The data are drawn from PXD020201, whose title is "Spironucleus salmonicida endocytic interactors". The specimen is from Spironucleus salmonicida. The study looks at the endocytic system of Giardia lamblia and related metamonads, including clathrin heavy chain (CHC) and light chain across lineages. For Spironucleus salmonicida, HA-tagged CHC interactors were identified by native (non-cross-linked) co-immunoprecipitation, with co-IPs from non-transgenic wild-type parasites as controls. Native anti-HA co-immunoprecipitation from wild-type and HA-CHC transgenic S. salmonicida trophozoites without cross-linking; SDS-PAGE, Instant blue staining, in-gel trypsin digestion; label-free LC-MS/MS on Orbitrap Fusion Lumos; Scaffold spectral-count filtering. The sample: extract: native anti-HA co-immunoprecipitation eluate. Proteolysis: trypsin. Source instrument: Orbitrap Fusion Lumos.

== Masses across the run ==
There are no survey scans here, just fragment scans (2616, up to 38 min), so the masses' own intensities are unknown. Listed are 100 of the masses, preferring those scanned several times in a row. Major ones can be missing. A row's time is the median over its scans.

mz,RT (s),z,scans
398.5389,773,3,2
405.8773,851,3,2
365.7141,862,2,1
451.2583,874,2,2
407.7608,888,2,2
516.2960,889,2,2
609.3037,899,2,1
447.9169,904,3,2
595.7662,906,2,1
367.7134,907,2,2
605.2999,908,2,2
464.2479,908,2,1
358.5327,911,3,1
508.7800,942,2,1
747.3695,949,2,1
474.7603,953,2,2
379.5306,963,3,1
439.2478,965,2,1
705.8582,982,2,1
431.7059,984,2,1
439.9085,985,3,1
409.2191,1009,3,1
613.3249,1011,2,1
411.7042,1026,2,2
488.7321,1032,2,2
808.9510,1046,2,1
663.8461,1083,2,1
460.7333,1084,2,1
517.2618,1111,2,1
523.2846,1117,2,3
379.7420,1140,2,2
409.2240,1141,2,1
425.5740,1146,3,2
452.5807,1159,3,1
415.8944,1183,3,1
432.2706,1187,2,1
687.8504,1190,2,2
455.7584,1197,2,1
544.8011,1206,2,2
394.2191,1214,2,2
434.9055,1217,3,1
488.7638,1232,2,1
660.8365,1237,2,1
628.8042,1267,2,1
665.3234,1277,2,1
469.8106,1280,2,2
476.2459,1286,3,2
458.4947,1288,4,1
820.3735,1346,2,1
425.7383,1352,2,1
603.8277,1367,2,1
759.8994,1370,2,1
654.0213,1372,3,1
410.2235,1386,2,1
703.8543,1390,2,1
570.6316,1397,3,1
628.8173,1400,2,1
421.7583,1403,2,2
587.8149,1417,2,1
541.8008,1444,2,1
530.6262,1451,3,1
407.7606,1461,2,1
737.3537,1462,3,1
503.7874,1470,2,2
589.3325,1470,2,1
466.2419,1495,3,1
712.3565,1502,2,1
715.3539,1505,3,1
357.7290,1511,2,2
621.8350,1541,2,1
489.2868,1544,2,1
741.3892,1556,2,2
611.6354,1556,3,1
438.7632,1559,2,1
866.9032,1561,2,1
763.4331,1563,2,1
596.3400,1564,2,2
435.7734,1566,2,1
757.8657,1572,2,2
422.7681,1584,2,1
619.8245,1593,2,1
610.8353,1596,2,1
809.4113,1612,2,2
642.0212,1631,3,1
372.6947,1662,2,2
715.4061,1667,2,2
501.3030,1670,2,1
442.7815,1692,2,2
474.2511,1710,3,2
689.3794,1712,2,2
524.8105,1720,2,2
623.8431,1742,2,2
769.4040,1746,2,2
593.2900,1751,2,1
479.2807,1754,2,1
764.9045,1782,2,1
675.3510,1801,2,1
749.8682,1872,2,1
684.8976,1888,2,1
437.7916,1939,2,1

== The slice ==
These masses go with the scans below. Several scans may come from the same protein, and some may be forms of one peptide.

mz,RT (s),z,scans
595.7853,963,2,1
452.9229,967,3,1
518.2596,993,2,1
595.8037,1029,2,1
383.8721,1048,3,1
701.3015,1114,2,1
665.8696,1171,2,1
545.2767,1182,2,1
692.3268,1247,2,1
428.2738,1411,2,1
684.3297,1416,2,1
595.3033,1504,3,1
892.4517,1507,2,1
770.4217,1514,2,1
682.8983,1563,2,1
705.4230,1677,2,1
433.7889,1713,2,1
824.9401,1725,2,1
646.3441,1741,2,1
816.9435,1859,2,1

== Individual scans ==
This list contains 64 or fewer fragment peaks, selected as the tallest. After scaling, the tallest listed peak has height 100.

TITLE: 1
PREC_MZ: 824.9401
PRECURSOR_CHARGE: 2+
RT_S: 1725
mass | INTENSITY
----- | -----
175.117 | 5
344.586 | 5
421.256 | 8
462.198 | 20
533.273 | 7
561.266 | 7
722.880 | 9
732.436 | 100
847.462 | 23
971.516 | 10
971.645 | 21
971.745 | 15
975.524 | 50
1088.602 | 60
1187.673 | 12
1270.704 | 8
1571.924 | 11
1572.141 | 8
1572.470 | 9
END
Proposed sequence: VSQM[Oxidation]VIQDPTLFVR (confidence 99%)
From: Stress-induced protein sti1 (SS50377_16779, V6LGQ7)
Marked peaks: y1 (175.117); y3 (421.256); b4 (462.198); a5 (533.273); b5 (561.266); y12-H2O++ (722.880); y6 (732.436); y7 (847.462); y8 (975.524); y9 (1088.602); y10 (1187.673); y11-CH4SO (1270.704)

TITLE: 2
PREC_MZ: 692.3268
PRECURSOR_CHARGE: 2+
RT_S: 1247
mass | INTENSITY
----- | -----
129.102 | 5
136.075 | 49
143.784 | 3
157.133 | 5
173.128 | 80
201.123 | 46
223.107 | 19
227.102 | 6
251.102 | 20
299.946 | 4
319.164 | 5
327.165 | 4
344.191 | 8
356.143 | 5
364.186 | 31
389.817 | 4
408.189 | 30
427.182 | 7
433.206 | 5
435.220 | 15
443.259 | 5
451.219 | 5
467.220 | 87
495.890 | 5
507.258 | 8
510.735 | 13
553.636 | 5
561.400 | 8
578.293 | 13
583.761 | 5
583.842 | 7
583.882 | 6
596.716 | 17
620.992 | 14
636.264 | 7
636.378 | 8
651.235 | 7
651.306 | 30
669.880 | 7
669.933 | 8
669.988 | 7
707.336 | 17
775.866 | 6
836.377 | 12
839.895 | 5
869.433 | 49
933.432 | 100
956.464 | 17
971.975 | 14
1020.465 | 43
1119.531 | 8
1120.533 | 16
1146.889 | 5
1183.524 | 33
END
Proposed sequence: SIYSPEEAVNM[Oxidation]K (confidence 99%)
From: Stress-induced protein sti1 (SS50377_16779, V6LGQ7)
Marked peaks: y1-H2O (129.102); immonium Y (136.075); a2 (173.128); b2 (201.123); internal YS-CO (223.107); internal PE (227.102); internal YS (251.102); y3-CH4SO (344.191); internal PEE (356.143); b3 (364.186); y3 (408.189); internal PEEA (427.182); b4-H2O (433.206); y8-CH4SO++ (435.220); y4-CH4SO (443.259); b4 (451.219); y8++ (467.220); y4 (507.258); y9++ (510.735); y5 (578.293); y6 (707.336); y7 (836.377); y8-CH4SO (869.433); y8 (933.432); y9-CH4SO (956.464); y9 (1020.465); y10-CH4SO (1119.531); y10 (1183.524)

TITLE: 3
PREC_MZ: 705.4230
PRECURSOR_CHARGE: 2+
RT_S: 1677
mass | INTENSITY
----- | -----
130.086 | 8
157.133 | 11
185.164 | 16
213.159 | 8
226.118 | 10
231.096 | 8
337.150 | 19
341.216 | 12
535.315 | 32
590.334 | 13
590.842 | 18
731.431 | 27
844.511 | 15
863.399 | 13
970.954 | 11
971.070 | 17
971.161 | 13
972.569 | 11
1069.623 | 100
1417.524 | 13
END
Proposed sequence: LVQPQITEIVAAK (confidence 90%)
From: DNA helicase (SS50377_15072, V6LKF8)
Marked peaks: y1-NH3 (130.086); a2 (185.164); b2 (213.159); internal QP (226.118); internal TE (231.096); b3 (341.216); y10++ (535.315); y11-H2O++ (590.334); y7 (731.431); y8 (844.511); y9 (972.569); y10 (1069.623)

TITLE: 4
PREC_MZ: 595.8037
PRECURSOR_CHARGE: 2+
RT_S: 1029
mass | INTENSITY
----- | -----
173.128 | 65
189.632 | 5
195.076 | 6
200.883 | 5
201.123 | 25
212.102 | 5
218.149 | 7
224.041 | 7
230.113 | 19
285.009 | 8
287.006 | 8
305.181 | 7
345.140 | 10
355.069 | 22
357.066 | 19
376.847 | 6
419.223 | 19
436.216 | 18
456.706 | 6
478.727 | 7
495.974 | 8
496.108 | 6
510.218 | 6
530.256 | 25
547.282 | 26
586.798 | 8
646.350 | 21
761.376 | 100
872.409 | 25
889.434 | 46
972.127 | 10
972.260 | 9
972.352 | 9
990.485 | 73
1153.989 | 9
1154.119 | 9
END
Proposed sequence: SLTQDVQNSAK (confidence 99%)
From: Uncharacterized protein (SS50377_13672, V6LRG3)
Marked peaks: a2 (173.128); b2 (201.123); internal TQ-H2O (212.102); y2 (218.149); internal TQ (230.113); y3 (305.181); internal TQD (345.140); y4 (419.223); y8-H2O++ (436.216); y5-NH3 (530.256); y5 (547.282); precursor-H2O++ (586.798); y6 (646.350); y7 (761.376); y8-NH3 (872.409); y8 (889.434); y9 (990.485)

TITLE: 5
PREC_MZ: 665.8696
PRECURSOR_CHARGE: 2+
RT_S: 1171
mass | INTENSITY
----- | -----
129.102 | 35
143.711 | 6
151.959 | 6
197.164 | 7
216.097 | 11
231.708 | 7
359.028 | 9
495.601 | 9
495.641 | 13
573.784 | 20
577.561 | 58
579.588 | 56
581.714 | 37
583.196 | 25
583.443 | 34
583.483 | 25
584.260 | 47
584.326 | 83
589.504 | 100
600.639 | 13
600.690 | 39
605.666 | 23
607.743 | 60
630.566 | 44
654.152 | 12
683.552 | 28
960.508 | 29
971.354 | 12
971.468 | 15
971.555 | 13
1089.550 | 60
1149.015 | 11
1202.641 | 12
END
Proposed sequence: KIENTETNILR (confidence 90%)
From: Sodium/potassium-transporting ATPase alpha chain (SS50377_16656, V6LS57)
Marked peaks: y8 (960.508); y9 (1089.550); y10 (1202.641)

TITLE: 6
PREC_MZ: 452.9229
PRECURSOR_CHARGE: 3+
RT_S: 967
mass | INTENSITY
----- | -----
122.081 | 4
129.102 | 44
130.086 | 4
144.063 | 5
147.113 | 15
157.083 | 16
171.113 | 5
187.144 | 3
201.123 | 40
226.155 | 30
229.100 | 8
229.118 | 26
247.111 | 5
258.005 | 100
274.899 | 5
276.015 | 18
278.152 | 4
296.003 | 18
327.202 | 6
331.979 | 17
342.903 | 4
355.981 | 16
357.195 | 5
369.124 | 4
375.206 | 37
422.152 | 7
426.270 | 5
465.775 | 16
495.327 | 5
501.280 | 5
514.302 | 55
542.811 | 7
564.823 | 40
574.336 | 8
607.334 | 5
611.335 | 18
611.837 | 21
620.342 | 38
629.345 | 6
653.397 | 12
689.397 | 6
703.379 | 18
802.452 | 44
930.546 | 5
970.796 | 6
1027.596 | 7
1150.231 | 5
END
Proposed sequence: VETPKVEAKPMK (confidence 99%)
From: Stress-induced protein sti1 (SS50377_16779, V6LGQ7)
Marked peaks: y1-H2O (129.102); y1-NH3 (130.086); y1 (147.113); a2 (201.123); internal PK (226.155); internal PM (229.100); b2 (229.118); y2 (278.152); internal TPK (327.202); y3-H2O (357.195); y3 (375.206); internal TPKV (426.270); y8++ (465.775); y9++ (514.302); y10++ (564.823); y5 (574.336); y11-H2O++ (620.342); y11++ (629.345); internal PKVEAK (653.397); y6 (703.379); y7 (802.452); y8 (930.546); y9 (1027.596)

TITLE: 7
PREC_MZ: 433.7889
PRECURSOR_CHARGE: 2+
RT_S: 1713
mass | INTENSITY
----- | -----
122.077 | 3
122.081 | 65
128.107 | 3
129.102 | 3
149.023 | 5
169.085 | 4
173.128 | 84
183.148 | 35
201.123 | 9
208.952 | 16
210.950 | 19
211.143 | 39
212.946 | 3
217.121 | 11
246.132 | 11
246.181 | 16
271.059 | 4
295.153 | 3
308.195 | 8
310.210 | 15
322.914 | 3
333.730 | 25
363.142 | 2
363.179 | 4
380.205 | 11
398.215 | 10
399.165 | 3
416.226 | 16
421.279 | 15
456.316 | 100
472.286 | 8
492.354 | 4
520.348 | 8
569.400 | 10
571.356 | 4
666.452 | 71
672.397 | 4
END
Proposed sequence: SIPLPIVK (confidence 70%) / another sequence or form (confidence 30%)
From: non-specific serine/threonine protein kinase (SS50377_18763, V6LDE0), if the peptide is right
Marked peaks: y1-H2O (129.102); a2 (173.128); internal IP-CO (183.148); b2 (201.123); internal IP (211.143); y2 (246.181); internal PLP (308.195); internal PIV (310.210); y6++ (333.730); internal IPLP (421.279); y4 (456.316); internal PLPIV (520.348); y5 (569.400); y6 (666.452)

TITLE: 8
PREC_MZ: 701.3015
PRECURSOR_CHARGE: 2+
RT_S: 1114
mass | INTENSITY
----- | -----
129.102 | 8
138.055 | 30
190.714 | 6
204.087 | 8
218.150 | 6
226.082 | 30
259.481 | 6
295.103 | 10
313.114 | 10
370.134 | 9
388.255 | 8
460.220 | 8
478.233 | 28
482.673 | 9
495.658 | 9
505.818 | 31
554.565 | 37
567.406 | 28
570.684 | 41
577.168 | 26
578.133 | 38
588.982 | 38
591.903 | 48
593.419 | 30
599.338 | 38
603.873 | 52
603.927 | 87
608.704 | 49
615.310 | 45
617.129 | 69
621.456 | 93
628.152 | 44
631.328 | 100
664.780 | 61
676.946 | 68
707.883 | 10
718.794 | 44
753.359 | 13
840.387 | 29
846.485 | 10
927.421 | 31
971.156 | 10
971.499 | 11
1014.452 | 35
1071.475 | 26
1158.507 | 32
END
Proposed sequence: ENSGSSSFQEMAK (confidence 99%)
From: Stress-induced protein sti1 (SS50377_16779, V6LGQ7)
Marked peaks: y1-H2O (129.102); y2 (218.150); b2-H2O (226.082); b3-H2O (313.114); b4-H2O (370.134); y4-H2O (460.220); y4 (478.233); y6 (753.359); y7 (840.387); y8 (927.421); y9 (1014.452); y10 (1071.475); y11 (1158.507)

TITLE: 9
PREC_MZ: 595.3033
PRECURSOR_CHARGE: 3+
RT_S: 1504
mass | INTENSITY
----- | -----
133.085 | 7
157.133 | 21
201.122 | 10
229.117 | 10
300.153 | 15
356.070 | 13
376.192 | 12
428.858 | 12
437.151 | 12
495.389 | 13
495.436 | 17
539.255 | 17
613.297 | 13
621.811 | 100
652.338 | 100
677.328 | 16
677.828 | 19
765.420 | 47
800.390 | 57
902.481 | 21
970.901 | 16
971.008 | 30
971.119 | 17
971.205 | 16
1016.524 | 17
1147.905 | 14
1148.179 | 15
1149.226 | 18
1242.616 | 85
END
Proposed sequence: AIDIEPENHILYSNR (confidence 99%)
From: Stress-induced protein sti1 (SS50377_16779, V6LGQ7)
Marked peaks: a2 (157.133); internal ID-CO (201.122); internal ID (229.117); b3 (300.153); y3 (376.192); y4 (539.255); y10-NH3++ (613.297); y10++ (621.811); y5 (652.338); y11-H2O++ (677.328); y11-H2O++ 13C (677.828); y6 (765.420); y13++ (800.390); y7 (902.481); y8 (1016.524); y10 (1242.616)

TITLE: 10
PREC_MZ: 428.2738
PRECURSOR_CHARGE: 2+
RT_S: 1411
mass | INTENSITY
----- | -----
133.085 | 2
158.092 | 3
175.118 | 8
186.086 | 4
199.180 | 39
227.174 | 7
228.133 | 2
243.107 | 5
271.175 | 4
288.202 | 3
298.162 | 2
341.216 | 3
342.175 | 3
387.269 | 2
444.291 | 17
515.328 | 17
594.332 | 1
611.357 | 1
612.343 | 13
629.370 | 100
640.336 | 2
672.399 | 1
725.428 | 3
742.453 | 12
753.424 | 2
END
Proposed sequence: LINAGVLR (confidence 99%)
From: Stress-induced protein sti1 (SS50377_16779, V6LGQ7)
Marked peaks: y1-NH3 (158.092); y1 (175.118); internal NA (186.086); a2 (199.180); b2 (227.174); internal IN (228.133); internal NAG (243.107); y2-NH3 (271.175); y2 (288.202); b3 (341.216); internal NAGV (342.175); y3 (387.269); y4 (444.291); y5 (515.328); y6-NH3 (612.343); y6 (629.370); y7-NH3 (725.428); y7 (742.453)

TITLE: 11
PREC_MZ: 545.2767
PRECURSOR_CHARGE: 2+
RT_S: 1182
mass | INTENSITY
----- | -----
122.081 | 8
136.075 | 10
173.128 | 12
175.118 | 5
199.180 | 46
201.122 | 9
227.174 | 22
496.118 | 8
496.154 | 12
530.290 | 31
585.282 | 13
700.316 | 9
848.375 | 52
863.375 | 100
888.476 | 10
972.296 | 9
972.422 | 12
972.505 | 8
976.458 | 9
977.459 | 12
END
Proposed sequence: IIYDSYSTK (confidence 99%)
From: non-specific serine/threonine protein kinase (SS50377_18763, V6LDE0)
Marked peaks: immonium Y (136.075); a2 (199.180); b2 (227.174); y5 (585.282); y6 (700.316); y7 (863.375); y8 (976.458)

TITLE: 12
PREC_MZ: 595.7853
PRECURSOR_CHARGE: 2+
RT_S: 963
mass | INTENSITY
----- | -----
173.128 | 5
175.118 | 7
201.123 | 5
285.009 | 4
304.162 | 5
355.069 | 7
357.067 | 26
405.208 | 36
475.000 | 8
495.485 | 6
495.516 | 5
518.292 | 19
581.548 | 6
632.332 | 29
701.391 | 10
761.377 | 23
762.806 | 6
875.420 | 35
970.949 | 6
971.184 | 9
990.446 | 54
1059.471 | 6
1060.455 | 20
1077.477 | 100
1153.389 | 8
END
Proposed sequence: ISDNENITER (confidence 99%)
From: DNA helicase (SS50377_15072, V6LKF8)
Marked peaks: a2 (173.128); y1 (175.118); b2 (201.123); y2 (304.162); y3 (405.208); y4 (518.292); y5 (632.332); y6 (761.377); y7 (875.420); y8 (990.446); y9-H2O (1059.471); y9-NH3 (1060.455); y9 (1077.477)

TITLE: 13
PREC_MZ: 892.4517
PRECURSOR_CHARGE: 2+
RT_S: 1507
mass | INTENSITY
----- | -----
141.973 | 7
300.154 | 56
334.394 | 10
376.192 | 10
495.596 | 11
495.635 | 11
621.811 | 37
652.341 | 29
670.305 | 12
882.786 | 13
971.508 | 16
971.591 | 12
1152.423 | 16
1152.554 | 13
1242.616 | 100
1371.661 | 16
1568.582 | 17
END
Same neutral mass as scan 9, in a different charge state and at about the same time. Shared peaks include that scan's b3, y3, y5, y10 and y10++.
Proposed sequence: AIDIEPENHILYSNR (confidence 90%)
From: Stress-induced protein sti1 (SS50377_16779, V6LGQ7)
Marked peaks: b3 (300.154); y3 (376.192); y10++ (621.811); y5 (652.341); y10 (1242.616); y11 (1371.661)

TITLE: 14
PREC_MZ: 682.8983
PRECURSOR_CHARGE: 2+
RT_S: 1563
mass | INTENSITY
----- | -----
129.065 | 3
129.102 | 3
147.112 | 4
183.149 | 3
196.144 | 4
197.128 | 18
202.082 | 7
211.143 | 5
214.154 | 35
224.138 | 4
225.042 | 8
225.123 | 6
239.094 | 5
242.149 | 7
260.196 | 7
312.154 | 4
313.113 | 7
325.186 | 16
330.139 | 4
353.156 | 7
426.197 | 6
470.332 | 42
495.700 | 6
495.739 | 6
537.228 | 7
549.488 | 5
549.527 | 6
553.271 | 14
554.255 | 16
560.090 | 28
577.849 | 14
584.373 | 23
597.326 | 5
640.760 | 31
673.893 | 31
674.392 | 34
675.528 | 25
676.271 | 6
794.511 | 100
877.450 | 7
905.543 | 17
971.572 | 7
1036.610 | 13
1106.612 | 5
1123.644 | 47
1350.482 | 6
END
Proposed sequence: QISNQPINPLLK (confidence 99%)
From: non-specific serine/threonine protein kinase (SS50377_18763, V6LDE0)
Marked peaks: y1-H2O (129.102); y1 (147.112); internal PI-CO (183.149); internal SN (202.082); internal PI (211.143); a2 (214.154); b2-H2O (224.138); b2-NH3 (225.123); b2 (242.149); y2 (260.196); b3-NH3 (312.154); internal PIN (325.186); internal SNQ (330.139); b4-NH3 (426.197); y4 (470.332); b5-H2O (553.271); b5-NH3 (554.255); y5 (584.373); precursor-H2O++ (673.893); precursor-H2O++ 13C (674.392); y7 (794.511); b8-H2O (877.450); y8-NH3 (905.543); y9 (1036.610); y10-NH3 (1106.612); y10 (1123.644)

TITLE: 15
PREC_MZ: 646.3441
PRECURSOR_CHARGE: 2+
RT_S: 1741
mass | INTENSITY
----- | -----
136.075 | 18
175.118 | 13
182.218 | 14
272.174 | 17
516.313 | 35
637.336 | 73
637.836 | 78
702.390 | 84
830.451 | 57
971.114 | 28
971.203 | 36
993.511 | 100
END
Proposed sequence: QGIYQWEVIR (confidence 98%)
From: non-specific serine/threonine protein kinase (SS50377_18763, V6LDE0)
Marked peaks: immonium Y (136.075); y1 (175.118); y4 (516.313); precursor-H2O++ (637.336); precursor-H2O++ 13C (637.836); y5 (702.390); y6 (830.451); y7 (993.511)

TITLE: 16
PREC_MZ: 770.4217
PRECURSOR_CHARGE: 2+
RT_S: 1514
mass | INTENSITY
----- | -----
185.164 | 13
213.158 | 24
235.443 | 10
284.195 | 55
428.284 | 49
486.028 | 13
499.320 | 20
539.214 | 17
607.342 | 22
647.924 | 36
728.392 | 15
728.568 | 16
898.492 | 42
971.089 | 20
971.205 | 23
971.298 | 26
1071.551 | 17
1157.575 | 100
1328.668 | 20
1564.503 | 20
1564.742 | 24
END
Proposed sequence: IVAVSGDGLNDAPALK (confidence 90%)
From: Sodium/potassium-transporting ATPase alpha chain (SS50377_16656, V6LS57)
Marked peaks: a2 (185.164); b2 (213.158); b3 (284.195); y4 (428.284); y5 (499.320); y7 (728.392); y9 (898.492); y12 (1157.575)

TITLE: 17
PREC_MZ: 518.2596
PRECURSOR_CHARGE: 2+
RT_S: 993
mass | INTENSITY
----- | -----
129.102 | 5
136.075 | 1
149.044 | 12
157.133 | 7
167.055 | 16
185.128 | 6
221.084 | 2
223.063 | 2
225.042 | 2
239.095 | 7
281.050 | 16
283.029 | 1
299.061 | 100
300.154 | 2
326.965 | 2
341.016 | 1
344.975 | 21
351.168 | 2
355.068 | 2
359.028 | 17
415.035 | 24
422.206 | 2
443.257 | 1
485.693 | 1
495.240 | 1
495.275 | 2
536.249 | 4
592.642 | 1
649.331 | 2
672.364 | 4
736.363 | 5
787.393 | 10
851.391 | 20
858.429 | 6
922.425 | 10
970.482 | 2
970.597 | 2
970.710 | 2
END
Proposed sequence: IADSLNAM[Oxidation]GK (confidence 99%)
From: Stress-induced protein sti1 (SS50377_16779, V6LGQ7)
Marked peaks: y1-H2O (129.102); a2 (157.133); b2 (185.128); b3 (300.154); y3 (351.168); y4 (422.206); y5 (536.249); y6 (649.331); y7-CH4SO (672.364); y7 (736.363); y8-CH4SO (787.393); y8 (851.391); y9-CH4SO (858.429); y9 (922.425)

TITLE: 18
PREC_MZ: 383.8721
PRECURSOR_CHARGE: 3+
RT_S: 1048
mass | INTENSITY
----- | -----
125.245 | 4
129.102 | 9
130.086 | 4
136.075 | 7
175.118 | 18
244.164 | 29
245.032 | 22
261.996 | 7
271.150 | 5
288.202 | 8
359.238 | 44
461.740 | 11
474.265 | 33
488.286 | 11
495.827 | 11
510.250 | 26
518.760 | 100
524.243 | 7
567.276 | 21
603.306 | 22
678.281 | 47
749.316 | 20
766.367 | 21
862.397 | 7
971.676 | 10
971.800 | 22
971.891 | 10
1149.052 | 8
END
Proposed sequence: LNRYEDAIR (confidence 99%)
From: Stress-induced protein sti1 (SS50377_16779, V6LGQ7)
Marked peaks: immonium Y (136.075); y1 (175.118); internal NR (271.150); y2 (288.202); y3 (359.238); y7++ (461.740); y4 (474.265); y8-NH3++ (510.250); y8++ (518.760); y5 (603.306); y6 (766.367); b7 (862.397)

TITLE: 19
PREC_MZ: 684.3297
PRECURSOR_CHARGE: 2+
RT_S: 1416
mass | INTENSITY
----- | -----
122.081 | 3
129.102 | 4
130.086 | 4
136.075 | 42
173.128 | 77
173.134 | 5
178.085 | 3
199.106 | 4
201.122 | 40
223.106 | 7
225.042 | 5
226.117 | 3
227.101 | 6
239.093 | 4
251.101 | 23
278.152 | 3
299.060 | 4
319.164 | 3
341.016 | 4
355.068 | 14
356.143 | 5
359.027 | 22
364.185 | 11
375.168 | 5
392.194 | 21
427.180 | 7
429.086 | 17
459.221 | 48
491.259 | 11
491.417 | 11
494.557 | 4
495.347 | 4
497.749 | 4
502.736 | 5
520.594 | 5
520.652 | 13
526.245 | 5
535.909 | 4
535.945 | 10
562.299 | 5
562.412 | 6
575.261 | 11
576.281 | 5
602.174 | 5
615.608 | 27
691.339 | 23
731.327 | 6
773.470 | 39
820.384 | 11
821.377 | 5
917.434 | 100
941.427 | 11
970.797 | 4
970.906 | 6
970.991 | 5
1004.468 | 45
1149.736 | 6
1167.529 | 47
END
Against scan 2, this peptide measures about 15.99 Da lighter. The peaks in common include scan 2's b2 and b3. Shifted by that mass: scan 2's y3 to 392.194, y4 to 491.259, y5 to 562.299, y6 to 691.339, y7 to 820.384.
Proposed sequence: SIYSPEEAVNMK (confidence 99%)
From: Stress-induced protein sti1 (SS50377_16779, V6LGQ7)
Marked peaks: y1-H2O (129.102); y1-NH3 (130.086); immonium Y (136.075); a2 (173.128); internal PE-CO (199.106); b2 (201.122); internal YS-CO (223.106); internal PE (227.101); internal YS (251.101); y2 (278.152); internal PEE (356.143); b3 (364.185); y3-NH3 (375.168); y3 (392.194); internal PEEA (427.180); y8++ (459.221); y4 (491.259); y9++ (502.736); internal PEEAV (526.245); y5 (562.299); y10-H2O++ (575.261); y6 (691.339); y7 (820.384); y8 (917.434); y9 (1004.468); y10 (1167.529)

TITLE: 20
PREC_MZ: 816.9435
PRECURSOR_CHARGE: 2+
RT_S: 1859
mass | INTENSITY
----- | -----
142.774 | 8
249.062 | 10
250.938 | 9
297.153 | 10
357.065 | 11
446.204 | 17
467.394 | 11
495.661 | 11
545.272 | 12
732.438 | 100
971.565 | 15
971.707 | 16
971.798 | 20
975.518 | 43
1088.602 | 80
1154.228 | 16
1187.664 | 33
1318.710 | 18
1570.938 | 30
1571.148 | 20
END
Compared with scan 1, this peptide measures about 15.99 Da lighter. The peaks in common include that scan's y6, y8, y9 and y10. Shifted by that mass: scan 1's b4 to 446.204, b5 to 545.272.
Proposed sequence: VSQMVIQDPTLFVR (confidence 90%)
From: Stress-induced protein sti1 (SS50377_16779, V6LGQ7)
Marked peaks: b3-H2O (297.153); b4 (446.204); b5 (545.272); y6 (732.438); y8 (975.518); y9 (1088.602); y10 (1187.664); y11 (1318.710)

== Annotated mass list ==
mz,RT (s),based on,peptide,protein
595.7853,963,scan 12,ISDNENITER,DNA helicase (V6LKF8)
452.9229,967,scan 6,VETPKVEAKPMK,Stress-induced protein sti1 (V6LGQ7)
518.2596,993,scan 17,IADSLNAM[Oxidation]GK,Stress-induced protein sti1 (V6LGQ7)
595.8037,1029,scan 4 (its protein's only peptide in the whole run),SLTQDVQNSAK,Uncharacterized protein (V6LRG3) (rests on one peptide)
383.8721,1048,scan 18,LNRYEDAIR,Stress-induced protein sti1 (V6LGQ7)
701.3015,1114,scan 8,ENSGSSSFQEMAK,Stress-induced protein sti1 (V6LGQ7)
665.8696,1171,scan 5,KIENTETNILR,Sodium/potassium-transporting ATPase alpha chain (V6LS57)
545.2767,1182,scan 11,IIYDSYSTK,non-specific serine/threonine protein kinase (V6LDE0)
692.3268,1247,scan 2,SIYSPEEAVNM[Oxidation]K,Stress-induced protein sti1 (V6LGQ7)
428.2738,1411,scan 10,LINAGVLR,Stress-induced protein sti1 (V6LGQ7)
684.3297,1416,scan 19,SIYSPEEAVNMK,Stress-induced protein sti1 (V6LGQ7)
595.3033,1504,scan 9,AIDIEPENHILYSNR,Stress-induced protein sti1 (V6LGQ7)
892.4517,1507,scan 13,AIDIEPENHILYSNR,Stress-induced protein sti1 (V6LGQ7)
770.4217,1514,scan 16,IVAVSGDGLNDAPALK,Sodium/potassium-transporting ATPase alpha chain (V6LS57)
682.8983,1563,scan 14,QISNQPINPLLK,non-specific serine/threonine protein kinase (V6LDE0)
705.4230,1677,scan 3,LVQPQITEIVAAK,DNA helicase (V6LKF8)
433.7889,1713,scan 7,SIPLPIVK (uncertain),"non-specific serine/threonine protein kinase (V6LDE0), if the peptide is right"
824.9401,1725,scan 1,VSQM[Oxidation]VIQDPTLFVR,Stress-induced protein sti1 (V6LGQ7)
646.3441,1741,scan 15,QGIYQWEVIR,non-specific serine/threonine protein kinase (V6LDE0)
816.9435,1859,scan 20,VSQMVIQDPTLFVR,Stress-induced protein sti1 (V6LGQ7)

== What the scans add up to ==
- Scans 1, 2, 6, 8, 9, 10, 13, 17, 18, 19 and 20: 8 peptides of Stress-induced protein sti1 (SS50377_16779, V6LGQ7). These scans cover residues 29-43, 77-86, 144-157, 227-238, 310-322, 334-342, 374-385 and 571-578 of its 585 residues.
- Scans 3 and 12: 2 peptides of DNA helicase (SS50377_15072, V6LKF8). These scans cover residues 77-86 and 669-681 of its 842 residues.
- Scans 5 and 16: 2 peptides of Sodium/potassium-transporting ATPase alpha chain (SS50377_16656, V6LS57). These scans cover residues 234-244 and 768-783 of its 1102 residues.
- Scans 11, 14 and 15: 3 peptides of non-specific serine/threonine protein kinase (SS50377_18763, V6LDE0). These scans cover residues 267-276, 425-433 and 459-470 of its 701 residues. Scan 7 may belong here too.